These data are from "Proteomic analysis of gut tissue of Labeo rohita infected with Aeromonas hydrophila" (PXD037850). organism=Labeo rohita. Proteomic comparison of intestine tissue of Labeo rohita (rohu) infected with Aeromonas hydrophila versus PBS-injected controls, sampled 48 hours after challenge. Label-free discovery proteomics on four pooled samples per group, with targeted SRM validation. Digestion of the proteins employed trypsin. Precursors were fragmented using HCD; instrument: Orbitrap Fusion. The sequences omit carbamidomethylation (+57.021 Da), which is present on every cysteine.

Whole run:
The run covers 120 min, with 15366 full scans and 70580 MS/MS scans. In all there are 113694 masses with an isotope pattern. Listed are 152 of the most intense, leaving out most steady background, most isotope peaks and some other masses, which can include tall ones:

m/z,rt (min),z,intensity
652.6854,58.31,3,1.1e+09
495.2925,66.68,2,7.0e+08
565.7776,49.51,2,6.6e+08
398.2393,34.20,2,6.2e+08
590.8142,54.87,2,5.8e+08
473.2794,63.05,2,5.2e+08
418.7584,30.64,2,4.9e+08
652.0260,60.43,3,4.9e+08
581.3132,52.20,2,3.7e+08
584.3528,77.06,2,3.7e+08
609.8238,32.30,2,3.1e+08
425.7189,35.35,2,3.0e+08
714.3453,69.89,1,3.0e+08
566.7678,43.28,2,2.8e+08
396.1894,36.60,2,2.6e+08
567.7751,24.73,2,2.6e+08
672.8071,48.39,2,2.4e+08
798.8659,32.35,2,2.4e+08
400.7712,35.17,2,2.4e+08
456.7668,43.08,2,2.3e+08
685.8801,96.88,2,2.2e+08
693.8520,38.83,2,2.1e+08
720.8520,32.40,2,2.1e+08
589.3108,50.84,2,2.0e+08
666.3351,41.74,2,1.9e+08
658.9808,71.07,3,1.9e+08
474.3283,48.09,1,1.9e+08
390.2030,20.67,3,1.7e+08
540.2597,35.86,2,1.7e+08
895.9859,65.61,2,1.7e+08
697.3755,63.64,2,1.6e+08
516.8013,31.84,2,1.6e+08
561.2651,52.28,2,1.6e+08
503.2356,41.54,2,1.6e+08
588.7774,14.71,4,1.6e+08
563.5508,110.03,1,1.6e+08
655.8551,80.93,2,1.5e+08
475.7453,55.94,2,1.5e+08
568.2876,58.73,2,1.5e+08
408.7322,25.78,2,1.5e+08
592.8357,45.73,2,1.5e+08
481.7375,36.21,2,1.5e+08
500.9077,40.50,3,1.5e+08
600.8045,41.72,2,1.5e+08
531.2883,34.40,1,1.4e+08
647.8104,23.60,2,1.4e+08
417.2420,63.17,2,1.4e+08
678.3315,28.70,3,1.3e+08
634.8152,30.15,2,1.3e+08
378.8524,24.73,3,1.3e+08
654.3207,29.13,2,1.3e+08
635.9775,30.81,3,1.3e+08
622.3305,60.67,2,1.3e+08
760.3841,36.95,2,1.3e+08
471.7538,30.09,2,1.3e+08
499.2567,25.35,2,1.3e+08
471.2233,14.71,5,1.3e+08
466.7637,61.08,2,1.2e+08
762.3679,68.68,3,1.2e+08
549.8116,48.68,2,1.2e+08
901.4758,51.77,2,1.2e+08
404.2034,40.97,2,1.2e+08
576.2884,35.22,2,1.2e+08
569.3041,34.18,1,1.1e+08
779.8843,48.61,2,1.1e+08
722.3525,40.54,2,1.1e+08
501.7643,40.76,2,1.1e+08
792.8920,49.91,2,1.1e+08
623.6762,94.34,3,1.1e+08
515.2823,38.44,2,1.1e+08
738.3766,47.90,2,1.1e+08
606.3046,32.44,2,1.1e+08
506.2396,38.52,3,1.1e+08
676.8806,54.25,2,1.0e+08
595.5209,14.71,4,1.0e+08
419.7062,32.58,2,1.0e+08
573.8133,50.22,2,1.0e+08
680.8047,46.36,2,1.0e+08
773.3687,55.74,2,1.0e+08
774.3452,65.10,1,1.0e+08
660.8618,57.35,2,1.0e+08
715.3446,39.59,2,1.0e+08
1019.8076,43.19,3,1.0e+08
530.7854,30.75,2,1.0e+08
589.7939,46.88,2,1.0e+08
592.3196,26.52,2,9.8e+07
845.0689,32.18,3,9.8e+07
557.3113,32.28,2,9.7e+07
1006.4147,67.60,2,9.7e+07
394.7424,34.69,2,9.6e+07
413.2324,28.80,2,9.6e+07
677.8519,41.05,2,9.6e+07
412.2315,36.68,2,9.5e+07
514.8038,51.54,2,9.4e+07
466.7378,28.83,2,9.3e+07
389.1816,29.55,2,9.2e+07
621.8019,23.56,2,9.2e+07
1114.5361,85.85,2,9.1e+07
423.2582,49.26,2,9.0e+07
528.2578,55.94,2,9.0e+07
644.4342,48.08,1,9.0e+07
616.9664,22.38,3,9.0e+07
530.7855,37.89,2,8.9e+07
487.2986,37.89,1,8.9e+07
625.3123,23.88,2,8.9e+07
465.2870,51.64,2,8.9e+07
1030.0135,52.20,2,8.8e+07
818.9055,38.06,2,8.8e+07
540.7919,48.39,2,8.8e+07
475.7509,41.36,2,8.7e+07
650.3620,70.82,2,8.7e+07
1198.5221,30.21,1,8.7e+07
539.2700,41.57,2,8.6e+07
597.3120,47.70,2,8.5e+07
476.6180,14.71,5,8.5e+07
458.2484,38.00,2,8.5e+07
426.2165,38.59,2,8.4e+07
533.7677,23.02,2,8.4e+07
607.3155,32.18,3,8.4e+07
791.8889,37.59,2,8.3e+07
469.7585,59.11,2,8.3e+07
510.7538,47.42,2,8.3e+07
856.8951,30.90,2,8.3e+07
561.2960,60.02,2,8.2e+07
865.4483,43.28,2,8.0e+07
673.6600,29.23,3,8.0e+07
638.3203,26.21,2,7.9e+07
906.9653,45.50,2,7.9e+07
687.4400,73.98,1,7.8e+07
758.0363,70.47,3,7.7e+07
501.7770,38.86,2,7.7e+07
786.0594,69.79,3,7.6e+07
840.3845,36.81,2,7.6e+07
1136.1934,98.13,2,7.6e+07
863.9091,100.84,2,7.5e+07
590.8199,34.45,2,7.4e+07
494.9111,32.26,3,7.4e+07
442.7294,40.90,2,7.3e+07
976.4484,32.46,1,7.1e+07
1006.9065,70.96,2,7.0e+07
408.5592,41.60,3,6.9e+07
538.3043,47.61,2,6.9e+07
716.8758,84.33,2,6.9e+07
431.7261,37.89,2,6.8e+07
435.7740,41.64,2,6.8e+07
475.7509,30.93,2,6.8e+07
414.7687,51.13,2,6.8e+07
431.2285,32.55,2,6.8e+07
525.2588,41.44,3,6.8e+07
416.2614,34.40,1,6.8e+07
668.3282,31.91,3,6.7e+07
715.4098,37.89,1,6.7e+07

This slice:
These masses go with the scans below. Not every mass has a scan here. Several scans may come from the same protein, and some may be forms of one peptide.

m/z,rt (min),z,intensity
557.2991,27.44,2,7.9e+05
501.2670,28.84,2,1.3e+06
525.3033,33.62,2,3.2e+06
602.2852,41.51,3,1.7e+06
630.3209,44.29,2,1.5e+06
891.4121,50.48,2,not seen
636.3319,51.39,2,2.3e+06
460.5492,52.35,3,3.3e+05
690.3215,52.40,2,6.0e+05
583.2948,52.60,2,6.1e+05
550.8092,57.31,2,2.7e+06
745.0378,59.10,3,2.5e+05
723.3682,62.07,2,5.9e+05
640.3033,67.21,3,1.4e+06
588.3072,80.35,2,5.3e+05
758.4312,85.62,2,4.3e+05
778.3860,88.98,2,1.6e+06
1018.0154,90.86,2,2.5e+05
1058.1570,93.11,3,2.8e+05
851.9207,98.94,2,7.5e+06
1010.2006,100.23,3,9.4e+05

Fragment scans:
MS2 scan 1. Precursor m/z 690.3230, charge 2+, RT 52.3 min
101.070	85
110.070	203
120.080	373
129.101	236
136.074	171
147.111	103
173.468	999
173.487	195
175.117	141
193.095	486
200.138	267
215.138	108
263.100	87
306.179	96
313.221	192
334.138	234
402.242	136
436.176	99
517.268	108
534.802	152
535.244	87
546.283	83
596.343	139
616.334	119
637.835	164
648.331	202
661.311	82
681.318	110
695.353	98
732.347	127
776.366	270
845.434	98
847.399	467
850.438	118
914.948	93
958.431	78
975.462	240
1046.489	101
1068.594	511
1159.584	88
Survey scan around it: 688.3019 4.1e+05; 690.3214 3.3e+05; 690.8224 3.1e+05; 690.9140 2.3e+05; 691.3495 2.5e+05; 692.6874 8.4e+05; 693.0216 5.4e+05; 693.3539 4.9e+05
Suggested sequence: ADFAQACVDAGVR (firm, 99%)
From: Calmodulin (ROHU_020553, A0A498N206)
Ions assigned: y8+ at 847.40; imm. F at 120.08; y7+ at 776.37; y9+ at 975.46; b3+ at 334.14; y1+ at 175.12; y4+ at 402.24; y6+ at 616.33; parent-H2O++ at 681.32; y5+ at 517.27; y10+ at 1046.49; imm. Q at 101.07; y9-NH3+ at 958.43

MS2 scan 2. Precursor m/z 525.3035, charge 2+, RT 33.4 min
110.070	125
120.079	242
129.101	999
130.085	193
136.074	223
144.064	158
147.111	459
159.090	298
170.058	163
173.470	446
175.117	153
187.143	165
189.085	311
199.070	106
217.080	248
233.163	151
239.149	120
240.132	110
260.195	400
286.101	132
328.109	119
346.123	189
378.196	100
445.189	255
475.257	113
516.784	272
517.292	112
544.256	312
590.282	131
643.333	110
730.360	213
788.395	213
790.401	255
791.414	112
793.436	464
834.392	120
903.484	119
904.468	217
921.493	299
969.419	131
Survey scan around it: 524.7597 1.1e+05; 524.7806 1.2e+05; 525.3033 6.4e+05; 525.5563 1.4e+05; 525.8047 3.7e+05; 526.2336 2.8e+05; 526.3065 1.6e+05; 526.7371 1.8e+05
Suggested sequence: KQGTFVELK (firm, 99%)
From: Large ribosomal subunit protein eL21 (ROHU_014751, A0A498NSE5)
Ions assigned: y1-H2O+ at 129.10; y7+ at 793.44; y1+ at 147.11; y2+ at 260.20; y8+ at 921.49; parent-NH3++ at 516.78; b7+ at 790.40; imm. F at 120.08; y8-NH3+ at 904.47; y1-NH3+ at 130.09; b2-H2O+ at 239.15; b8+ at 903.48; b2-NH3+ at 240.13

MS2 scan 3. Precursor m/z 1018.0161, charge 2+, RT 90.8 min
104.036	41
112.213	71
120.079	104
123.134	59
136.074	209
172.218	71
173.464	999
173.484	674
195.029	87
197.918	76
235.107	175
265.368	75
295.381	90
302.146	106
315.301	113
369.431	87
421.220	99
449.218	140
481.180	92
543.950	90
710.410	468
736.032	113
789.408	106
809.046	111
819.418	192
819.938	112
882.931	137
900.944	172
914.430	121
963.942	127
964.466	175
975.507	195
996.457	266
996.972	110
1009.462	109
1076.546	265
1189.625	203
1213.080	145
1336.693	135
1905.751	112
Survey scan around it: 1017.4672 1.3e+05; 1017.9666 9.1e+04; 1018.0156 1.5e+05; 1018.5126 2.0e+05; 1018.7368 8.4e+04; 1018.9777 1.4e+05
Suggested sequence: AYYPGFFLTSVDGQIQTK (good, 90%)
From: Integrin alpha-5-like protein (ROHU_033381, A0A498LIQ6)
Ions assigned: y10+ at 1076.55; imm. Y at 136.07; y11+ at 1189.63; y9+ at 975.51; y15++ at 819.42; b2+ at 235.11; y16++ at 900.94; y12+ at 1336.69; internal-PGF at 302.15; y7+ at 789.41; imm. F at 120.08

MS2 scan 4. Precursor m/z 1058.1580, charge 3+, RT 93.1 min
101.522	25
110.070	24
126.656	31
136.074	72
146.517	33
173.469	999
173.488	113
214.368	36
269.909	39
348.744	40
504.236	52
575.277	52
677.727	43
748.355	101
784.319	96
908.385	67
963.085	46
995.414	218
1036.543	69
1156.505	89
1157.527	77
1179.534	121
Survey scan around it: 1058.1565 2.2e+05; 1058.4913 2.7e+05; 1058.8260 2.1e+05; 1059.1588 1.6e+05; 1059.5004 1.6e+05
Suggested sequence: FGSSITPLGDLNQDGYNDVAISCPFGGENK (tentative, 60%)
From: Integrin alpha-5-like protein (ROHU_033381, A0A498LIQ6), if the peptide is right
Ions assigned: y9+ at 995.41; y11+ at 1179.53; y7+ at 748.36; imm. Y at 136.07; y8+ at 908.39; y5+ at 504.24; b6-H2O+ at 575.28

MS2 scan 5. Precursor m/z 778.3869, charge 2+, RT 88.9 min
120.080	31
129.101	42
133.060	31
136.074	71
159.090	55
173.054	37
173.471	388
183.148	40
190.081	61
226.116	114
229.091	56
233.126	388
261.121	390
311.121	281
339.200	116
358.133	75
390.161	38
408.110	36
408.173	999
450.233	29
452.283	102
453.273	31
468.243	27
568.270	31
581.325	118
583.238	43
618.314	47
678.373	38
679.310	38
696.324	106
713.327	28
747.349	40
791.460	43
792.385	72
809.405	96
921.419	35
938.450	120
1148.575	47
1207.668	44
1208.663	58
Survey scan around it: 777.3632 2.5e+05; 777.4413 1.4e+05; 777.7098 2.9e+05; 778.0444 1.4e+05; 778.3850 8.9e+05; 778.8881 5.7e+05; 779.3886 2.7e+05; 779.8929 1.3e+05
Suggested sequence: NNEPQLLEPIPYE (firm, 99%)
From: Large ribosomal subunit protein eL21 (ROHU_014751, A0A498NSE5)
Ions assigned: y3+ at 408.17; internal-PY at 261.12; internal-PY-CO at 233.13; y2+ at 311.12; b8+ at 938.45; internal-PQLLE at 581.33; internal-PQL at 339.20; internal-PQ at 226.12; b6+ at 696.32; internal-PQLL at 452.28; b7+ at 809.41; b3+ at 358.13; b7-NH3+ at 792.39; imm. Y at 136.07; b2+ at 229.09; y5+ at 618.31; b10+ at 1148.58; b5+ at 583.24; y6+ at 747.35; y3-H2O+ at 390.16; internal-PQLLEP at 678.37; b8-NH3+ at 921.42; internal-EPQL at 468.24

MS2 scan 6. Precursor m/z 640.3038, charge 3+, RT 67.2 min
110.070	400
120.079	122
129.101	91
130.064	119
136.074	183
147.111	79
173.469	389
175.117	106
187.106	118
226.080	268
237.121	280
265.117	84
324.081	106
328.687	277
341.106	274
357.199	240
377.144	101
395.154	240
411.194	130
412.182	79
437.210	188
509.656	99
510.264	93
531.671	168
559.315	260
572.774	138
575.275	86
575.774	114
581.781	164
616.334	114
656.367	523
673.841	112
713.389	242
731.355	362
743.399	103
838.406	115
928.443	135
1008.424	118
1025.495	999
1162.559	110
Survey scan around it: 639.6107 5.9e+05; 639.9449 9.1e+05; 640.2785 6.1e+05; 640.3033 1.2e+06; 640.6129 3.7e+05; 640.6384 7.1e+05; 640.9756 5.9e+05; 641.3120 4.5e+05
Suggested sequence: ENDVDAIHPGYGFLSER (good, 90%)
From: Calmodulin (ROHU_020553, A0A498N206)
Ions assigned: y9+ at 1025.50; imm. H at 110.07; y13++ at 731.36; b3-H2O+ at 341.11; b2-H2O+ at 226.08; internal-DAIH at 437.21; imm. Y at 136.07; y10++ at 581.78; y10-H2O++ at 572.77; y8+ at 928.44; imm. F at 120.08; y15++ at 838.41; y12++ at 673.84; y10+ at 1162.56; y1+ at 175.12

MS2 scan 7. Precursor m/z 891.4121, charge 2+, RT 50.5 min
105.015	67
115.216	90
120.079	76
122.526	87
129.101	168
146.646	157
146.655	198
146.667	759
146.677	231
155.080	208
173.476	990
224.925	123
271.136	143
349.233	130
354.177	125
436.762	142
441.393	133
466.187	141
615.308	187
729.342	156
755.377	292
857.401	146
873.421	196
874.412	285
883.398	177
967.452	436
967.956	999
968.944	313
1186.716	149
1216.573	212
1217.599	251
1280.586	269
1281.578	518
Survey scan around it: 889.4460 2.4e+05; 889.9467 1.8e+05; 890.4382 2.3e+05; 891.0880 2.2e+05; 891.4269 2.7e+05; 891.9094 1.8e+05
Suggested sequence: no peptide assigned

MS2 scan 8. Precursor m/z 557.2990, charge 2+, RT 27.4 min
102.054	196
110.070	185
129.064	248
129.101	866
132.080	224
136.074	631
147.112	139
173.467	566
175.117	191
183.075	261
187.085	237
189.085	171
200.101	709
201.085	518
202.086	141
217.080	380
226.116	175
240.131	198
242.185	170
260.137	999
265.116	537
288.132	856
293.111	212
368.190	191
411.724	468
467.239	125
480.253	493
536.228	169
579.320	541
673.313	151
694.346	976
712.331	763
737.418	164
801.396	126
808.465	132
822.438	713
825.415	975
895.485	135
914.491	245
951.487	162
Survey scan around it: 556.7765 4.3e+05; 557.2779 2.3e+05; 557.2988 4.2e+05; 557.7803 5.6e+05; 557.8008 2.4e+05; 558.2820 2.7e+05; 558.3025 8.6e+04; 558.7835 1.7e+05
Suggested sequence: AQLKPQAASEA (firm, 99%)
From: Integrin alpha-5-like protein (ROHU_033381, A0A498LIQ6)
Ions assigned: b2+ at 200.10; y2-H2O+ at 201.09; b2-NH3+ at 183.08; y9+ at 914.49; imm. E at 102.05; b7+ at 737.42; y7+ at 673.31; b9+ at 895.49; b8+ at 808.47; y8+ at 801.40
Looks chimeric with: YEKDVAAYR [z=2] - y1+ at 175.12; b2+ at 293.11; y4+ at 480.25; b4+ at 536.23; y5+ at 579.32; y6+ at 694.35; y7+ at 822.44; y8+ at 951.49

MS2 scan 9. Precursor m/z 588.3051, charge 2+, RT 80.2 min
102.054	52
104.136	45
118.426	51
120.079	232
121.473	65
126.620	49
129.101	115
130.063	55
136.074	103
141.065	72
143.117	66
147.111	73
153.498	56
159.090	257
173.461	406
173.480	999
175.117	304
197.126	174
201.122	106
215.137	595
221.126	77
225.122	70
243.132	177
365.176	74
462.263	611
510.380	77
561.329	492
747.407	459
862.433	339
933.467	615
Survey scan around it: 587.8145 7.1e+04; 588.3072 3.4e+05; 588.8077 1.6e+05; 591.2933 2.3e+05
Suggested sequence: ELADWVSSLR (firm, 99%)
From: Ferritin (ROHU_014617, A0A498NTA4)
Ions assigned: y8+ at 933.47; y4+ at 462.26; a2+ at 215.14; y5+ at 561.33; y6+ at 747.41; y7+ at 862.43; y1+ at 175.12; imm. W at 159.09; b2+ at 243.13; internal-SL at 201.12; b2-H2O+ at 225.12; a1+ at 102.05

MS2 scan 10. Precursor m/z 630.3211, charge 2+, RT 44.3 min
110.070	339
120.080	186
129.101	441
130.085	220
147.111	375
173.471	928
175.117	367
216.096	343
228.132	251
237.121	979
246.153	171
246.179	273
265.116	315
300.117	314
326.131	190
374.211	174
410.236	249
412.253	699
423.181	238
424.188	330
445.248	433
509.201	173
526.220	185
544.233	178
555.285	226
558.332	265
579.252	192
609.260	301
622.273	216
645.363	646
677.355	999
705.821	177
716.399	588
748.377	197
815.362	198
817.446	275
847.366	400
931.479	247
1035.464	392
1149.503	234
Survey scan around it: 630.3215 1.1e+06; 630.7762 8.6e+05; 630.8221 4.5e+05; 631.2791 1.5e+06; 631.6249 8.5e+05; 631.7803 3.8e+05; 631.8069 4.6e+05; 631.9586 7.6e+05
Suggested sequence: [Acetyl]-ATNNTASIAQAR (firm, 99%)
From: Gamma-aminobutyric acid receptor subunit alpha-2-like isoform X2 (ROHU_032672, A0A498LEW5)
Ions assigned: y6+ at 645.36; y7+ at 716.40; y4+ at 445.25; y1+ at 175.12; y8+ at 817.45; y5+ at 558.33; y9+ at 931.48; b5-H2O+ at 526.22; b5+ at 544.23; y3+ at 374.21; y2+ at 246.15

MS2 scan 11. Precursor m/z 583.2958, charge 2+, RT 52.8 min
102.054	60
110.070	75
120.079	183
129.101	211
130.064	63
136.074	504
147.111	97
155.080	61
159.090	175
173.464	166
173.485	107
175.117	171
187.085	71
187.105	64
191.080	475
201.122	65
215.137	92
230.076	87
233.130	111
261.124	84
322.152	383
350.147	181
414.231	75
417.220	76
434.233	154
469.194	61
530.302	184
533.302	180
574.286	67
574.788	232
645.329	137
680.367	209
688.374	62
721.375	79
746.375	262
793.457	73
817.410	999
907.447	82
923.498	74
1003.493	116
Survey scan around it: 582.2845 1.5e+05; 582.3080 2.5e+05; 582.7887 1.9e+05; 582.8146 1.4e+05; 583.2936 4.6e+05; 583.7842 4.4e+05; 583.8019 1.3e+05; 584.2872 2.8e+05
Suggested sequence: QDELFVGTTR (firm, 99%)
From: Echinoderm microtubule-associated-like 2 isoform X1 (ROHU_011891, A0A498LHW8)
Ions assigned: y6+ at 680.37; imm. F at 120.08; y5+ at 533.30; y1+ at 175.12; y4+ at 434.23; y7+ at 793.46; parent-H2O++ at 574.29; b4-NH3+ at 469.19; imm. E at 102.05

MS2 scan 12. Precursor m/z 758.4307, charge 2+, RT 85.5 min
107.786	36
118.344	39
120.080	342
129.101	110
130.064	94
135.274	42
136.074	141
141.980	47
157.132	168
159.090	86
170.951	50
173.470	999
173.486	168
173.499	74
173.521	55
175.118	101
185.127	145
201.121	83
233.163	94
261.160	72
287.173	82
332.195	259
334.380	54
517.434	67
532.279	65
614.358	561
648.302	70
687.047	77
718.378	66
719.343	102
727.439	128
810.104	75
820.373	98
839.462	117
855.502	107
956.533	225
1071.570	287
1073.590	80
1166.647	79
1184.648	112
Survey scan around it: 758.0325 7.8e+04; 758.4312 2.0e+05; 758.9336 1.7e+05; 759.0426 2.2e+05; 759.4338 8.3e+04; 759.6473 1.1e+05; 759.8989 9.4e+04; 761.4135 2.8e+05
Suggested sequence: ALFLDTQLPTLQR (firm, 99%)
From: Integrin alpha-5-like protein (ROHU_033381, A0A498LIQ6)
Ions assigned: y5+ at 614.36; imm. F at 120.08; y9+ at 1071.57; b3+ at 332.20; y8+ at 956.53; a2+ at 157.13; b2+ at 185.13; y6+ at 727.44; y10+ at 1184.65; y7+ at 855.50; y1+ at 175.12; y10-H2O+ at 1166.65

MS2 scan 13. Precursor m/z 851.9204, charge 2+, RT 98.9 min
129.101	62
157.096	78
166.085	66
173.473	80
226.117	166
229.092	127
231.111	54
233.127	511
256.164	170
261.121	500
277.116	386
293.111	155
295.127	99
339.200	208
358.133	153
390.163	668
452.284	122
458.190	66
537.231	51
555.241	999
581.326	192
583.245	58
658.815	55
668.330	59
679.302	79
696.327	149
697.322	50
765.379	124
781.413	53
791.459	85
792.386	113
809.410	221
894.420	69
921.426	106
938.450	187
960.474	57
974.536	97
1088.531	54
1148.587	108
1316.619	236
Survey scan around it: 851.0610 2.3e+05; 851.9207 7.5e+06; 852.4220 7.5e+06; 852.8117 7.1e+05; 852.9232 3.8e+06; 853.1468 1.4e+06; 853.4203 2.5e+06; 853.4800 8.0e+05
Relative to scan 5, the neutral mass is about 147.07 Da heavier. The peaks in common include that scan's b2+, b3+, b5+, b6+, b7+, b8+ and b10+. Moved by the same mass: that scan's y2+ to 458.19 (y3+ here), y3+ to 555.24 (y4+ here), y5+ to 765.38 (y6+ here), y6+ to 894.42 (y7+ here).
Suggested sequence: NNEPQLLEPIPYEF (firm, 99%)
From: Large ribosomal subunit protein eL21 (ROHU_014751, A0A498NSE5)
Ions assigned: y4+ at 555.24; internal-PYE at 390.16; internal-PY-CO at 233.13; internal-PY at 261.12; y2-H2O+ at 277.12; b7+ at 809.41; internal-PQL at 339.20; internal-PQLLE at 581.33; b8+ at 938.45; internal-PQ at 226.12; internal-YE at 293.11; b3+ at 358.13; b6+ at 696.33; b2+ at 229.09; y6+ at 765.38; internal-PQLL at 452.28; b7-NH3+ at 792.39; b10+ at 1148.59; b8-NH3+ at 921.43; y2+ at 295.13; b6-NH3+ at 679.30; y7+ at 894.42; y1+ at 166.09; y3+ at 458.19; y5+ at 668.33; b5+ at 583.25; a7+ at 781.41; y4-H2O+ at 537.23

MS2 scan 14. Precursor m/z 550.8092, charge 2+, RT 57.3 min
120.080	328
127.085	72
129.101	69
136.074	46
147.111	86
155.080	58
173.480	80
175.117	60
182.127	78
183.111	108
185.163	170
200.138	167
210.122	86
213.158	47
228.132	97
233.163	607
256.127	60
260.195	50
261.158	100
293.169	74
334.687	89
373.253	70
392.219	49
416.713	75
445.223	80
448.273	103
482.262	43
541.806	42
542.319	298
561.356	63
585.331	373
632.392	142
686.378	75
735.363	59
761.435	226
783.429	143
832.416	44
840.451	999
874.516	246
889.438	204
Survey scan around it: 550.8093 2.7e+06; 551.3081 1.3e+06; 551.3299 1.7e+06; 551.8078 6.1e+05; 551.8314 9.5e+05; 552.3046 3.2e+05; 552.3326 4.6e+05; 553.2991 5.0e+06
Suggested sequence: FIGPTPDVVR (firm, 99%)
From: Calmodulin (ROHU_020553, A0A498N206)
Ions assigned: y8+ at 840.45; a2+ at 233.16; y5+ at 585.33; imm. F at 120.08; y7+ at 783.43; b2+ at 261.16; y6-H2O++ at 334.69; y6+ at 686.38; y5++ at 293.17; internal-GP-CO at 127.09; y3+ at 373.25; internal-GPT at 256.13; y1+ at 175.12; internal-GP at 155.08; y7++ at 392.22
Looks chimeric with: QVIEAISTLK [z=2] - y1+ at 147.11; b2+ at 228.13; y2+ at 260.20; y4+ at 448.27; y5+ at 561.36; y6+ at 632.39; y7+ at 761.44; y8+ at 874.52

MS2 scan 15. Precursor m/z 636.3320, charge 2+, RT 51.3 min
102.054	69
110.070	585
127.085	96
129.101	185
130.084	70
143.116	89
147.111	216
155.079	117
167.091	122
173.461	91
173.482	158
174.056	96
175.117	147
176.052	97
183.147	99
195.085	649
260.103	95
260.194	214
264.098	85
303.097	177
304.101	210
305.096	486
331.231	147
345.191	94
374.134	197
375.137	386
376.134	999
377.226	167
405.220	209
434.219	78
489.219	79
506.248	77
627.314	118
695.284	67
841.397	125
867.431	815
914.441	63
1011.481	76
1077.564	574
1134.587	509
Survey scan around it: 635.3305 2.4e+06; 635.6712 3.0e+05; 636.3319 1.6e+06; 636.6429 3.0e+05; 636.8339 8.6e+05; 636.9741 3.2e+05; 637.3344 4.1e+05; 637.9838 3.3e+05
Suggested sequence: HGPIPLSTYMR (good, 90%)
From: Large ribosomal subunit protein eL21 (ROHU_014751, A0A498NSE5)
Ions assigned: y7+ at 867.43; b2+ at 195.09; imm. H at 110.07; y9+ at 1077.56; y10+ at 1134.59; b4+ at 405.22; a4+ at 377.23; y1+ at 175.12; a2+ at 167.09; parent-H2O++ at 627.31; internal-GP at 155.08; internal-GP-CO at 127.09; y7++ at 434.22

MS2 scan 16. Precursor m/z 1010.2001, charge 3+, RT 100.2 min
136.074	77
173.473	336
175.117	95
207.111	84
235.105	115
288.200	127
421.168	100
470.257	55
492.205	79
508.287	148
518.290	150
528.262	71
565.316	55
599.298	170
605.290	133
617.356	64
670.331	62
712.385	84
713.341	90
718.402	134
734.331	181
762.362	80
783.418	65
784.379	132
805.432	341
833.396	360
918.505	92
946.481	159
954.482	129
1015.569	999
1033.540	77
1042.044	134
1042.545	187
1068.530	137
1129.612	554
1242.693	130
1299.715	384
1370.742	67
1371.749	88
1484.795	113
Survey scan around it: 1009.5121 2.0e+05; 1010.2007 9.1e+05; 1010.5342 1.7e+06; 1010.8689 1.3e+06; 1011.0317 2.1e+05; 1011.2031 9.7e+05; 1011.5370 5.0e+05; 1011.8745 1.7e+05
Suggested sequence: unassigned

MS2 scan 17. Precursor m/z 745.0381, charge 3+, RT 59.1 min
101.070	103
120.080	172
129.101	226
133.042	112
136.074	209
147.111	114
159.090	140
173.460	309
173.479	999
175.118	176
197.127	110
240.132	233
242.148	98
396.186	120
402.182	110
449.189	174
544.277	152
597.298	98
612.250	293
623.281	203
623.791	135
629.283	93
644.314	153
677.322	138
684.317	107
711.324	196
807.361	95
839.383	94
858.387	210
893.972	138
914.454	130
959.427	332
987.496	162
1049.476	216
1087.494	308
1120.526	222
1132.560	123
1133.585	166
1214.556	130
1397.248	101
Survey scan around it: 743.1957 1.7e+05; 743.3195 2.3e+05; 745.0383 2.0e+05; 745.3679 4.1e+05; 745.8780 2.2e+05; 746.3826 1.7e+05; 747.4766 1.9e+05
Suggested sequence: no reliable match

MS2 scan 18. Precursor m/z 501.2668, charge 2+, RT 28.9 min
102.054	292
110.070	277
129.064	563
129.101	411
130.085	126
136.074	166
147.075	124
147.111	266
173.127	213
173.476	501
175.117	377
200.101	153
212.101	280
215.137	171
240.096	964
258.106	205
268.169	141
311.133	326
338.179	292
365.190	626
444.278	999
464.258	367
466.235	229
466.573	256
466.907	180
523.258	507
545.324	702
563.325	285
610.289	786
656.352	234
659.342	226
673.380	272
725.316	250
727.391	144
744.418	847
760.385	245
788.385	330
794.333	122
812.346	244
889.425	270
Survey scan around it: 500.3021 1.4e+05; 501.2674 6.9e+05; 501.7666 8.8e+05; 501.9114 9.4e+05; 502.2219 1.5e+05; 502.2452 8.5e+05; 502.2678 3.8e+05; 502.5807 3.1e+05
Suggested sequence: EQAQTPSLK (firm, 99%)
From: Translocating chain-associated membrane protein 1-like 1 (H4Q32_020279, A0ABQ8LEC7)
Ions assigned: y4+ at 444.28; b2-H2O+ at 240.10; y7+ at 744.42; y5+ at 545.32; y1-H2O+ at 129.10; b3-H2O+ at 311.13; a1+ at 102.05; y6+ at 673.38; y1+ at 147.11; y6-NH3+ at 656.35; b2+ at 258.11; internal-QA at 200.10; y7-NH3+ at 727.39; y1-NH3+ at 130.09
Looks chimeric with: INHVVESDSGQYR [z=3] - y1+ at 175.12; y2+ at 338.18; b3+ at 365.19; b4+ at 464.26; y3+ at 466.24; y4+ at 523.26; b5+ at 563.33; y5+ at 610.29; y6+ at 725.32; y7+ at 812.35

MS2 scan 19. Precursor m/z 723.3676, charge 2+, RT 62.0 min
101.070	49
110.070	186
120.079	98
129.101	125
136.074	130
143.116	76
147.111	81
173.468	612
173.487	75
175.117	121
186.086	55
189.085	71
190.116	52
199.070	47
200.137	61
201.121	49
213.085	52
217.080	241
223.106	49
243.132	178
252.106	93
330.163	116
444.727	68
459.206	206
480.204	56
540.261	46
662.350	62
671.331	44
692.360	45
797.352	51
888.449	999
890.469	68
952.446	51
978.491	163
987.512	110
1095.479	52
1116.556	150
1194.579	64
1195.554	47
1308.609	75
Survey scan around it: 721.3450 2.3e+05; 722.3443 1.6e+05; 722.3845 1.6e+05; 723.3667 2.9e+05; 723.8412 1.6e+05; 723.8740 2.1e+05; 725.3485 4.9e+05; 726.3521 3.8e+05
Suggested sequence: SEIEVPEAYGPVR (firm, 99%)
From: Echinoderm microtubule-associated-like 2 isoform X1 (ROHU_011891, A0A498LHW8)
Ions assigned: y8+ at 888.45; b2+ at 217.08; b4+ at 459.21; internal-EI at 243.13; y10+ at 1116.56; imm. Y at 136.07; y1+ at 175.12; b3+ at 330.16; y9+ at 987.51; a2+ at 189.09; y8++ at 444.73; y6+ at 662.35; b2-H2O+ at 199.07; b5-H2O+ at 540.26; y12-NH3++ at 671.33

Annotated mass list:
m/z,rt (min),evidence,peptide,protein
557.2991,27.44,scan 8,AQLKPQAASEA,Integrin alpha-5-like protein (A0A498LIQ6)
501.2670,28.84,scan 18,EQAQTPSLK,Translocating chain-associated membrane protein 1-like 1 (A0ABQ8LEC7)
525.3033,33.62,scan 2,KQGTFVELK,Large ribosomal subunit protein eL21 (A0A498NSE5)
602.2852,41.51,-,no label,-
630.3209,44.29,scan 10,[Acetyl]-ATNNTASIAQAR,Gamma-aminobutyric acid receptor subunit alpha-2-like isoform X2 (A0A498LEW5)
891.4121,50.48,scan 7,no label,-
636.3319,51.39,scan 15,HGPIPLSTYMR,Large ribosomal subunit protein eL21 (A0A498NSE5)
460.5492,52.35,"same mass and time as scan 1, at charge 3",ADFAQACVDAGVR,Calmodulin (A0A498N206)
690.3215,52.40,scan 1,ADFAQACVDAGVR,Calmodulin (A0A498N206)
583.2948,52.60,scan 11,QDELFVGTTR,Echinoderm microtubule-associated-like 2 isoform X1 (A0A498LHW8)
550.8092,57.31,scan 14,FIGPTPDVVR,Calmodulin (A0A498N206)
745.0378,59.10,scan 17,no label,-
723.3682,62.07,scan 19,SEIEVPEAYGPVR,Echinoderm microtubule-associated-like 2 isoform X1 (A0A498LHW8)
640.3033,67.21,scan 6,ENDVDAIHPGYGFLSER,Calmodulin (A0A498N206)
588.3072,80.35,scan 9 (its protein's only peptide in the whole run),ELADWVSSLR,Ferritin (A0A498NTA4) (rests on one peptide)
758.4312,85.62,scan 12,ALFLDTQLPTLQR,Integrin alpha-5-like protein (A0A498LIQ6)
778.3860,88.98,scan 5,NNEPQLLEPIPYE,Large ribosomal subunit protein eL21 (A0A498NSE5)
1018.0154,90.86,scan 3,AYYPGFFLTSVDGQIQTK,Integrin alpha-5-like protein (A0A498LIQ6)
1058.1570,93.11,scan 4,FGSSITPLGDLNQDGYNDVAISCPFGGENK (uncertain),"Integrin alpha-5-like protein (A0A498LIQ6), if the peptide is right"
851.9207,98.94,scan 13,NNEPQLLEPIPYEF,Large ribosomal subunit protein eL21 (A0A498NSE5)
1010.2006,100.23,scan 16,no label,-

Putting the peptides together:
- Scans 1, 6 and 14: 3 peptides of Calmodulin (ROHU_020553, A0A498N206). These scans cover residues 757-796 of its 1057 residues.
- Scans 2, 5, 13 and 15: 4 peptides of Large ribosomal subunit protein eL21 (ROHU_014751, A0A498NSE5). These scans cover residues 22-32, 121-129 and 145-158 of its 160 residues.
- Scans 3, 8 and 12: 3 peptides of Integrin alpha-5-like protein (ROHU_033381, A0A498LIQ6). These scans cover residues 204-221, 511-523 and 998-1008 of its 1008 residues. Scan 4 may belong here too.
- Scans 11 and 19: 2 peptides of Echinoderm microtubule-associated-like 2 isoform X1 (ROHU_011891, A0A498LHW8). These scans cover residues 478-490 and 497-506 of its 798 residues.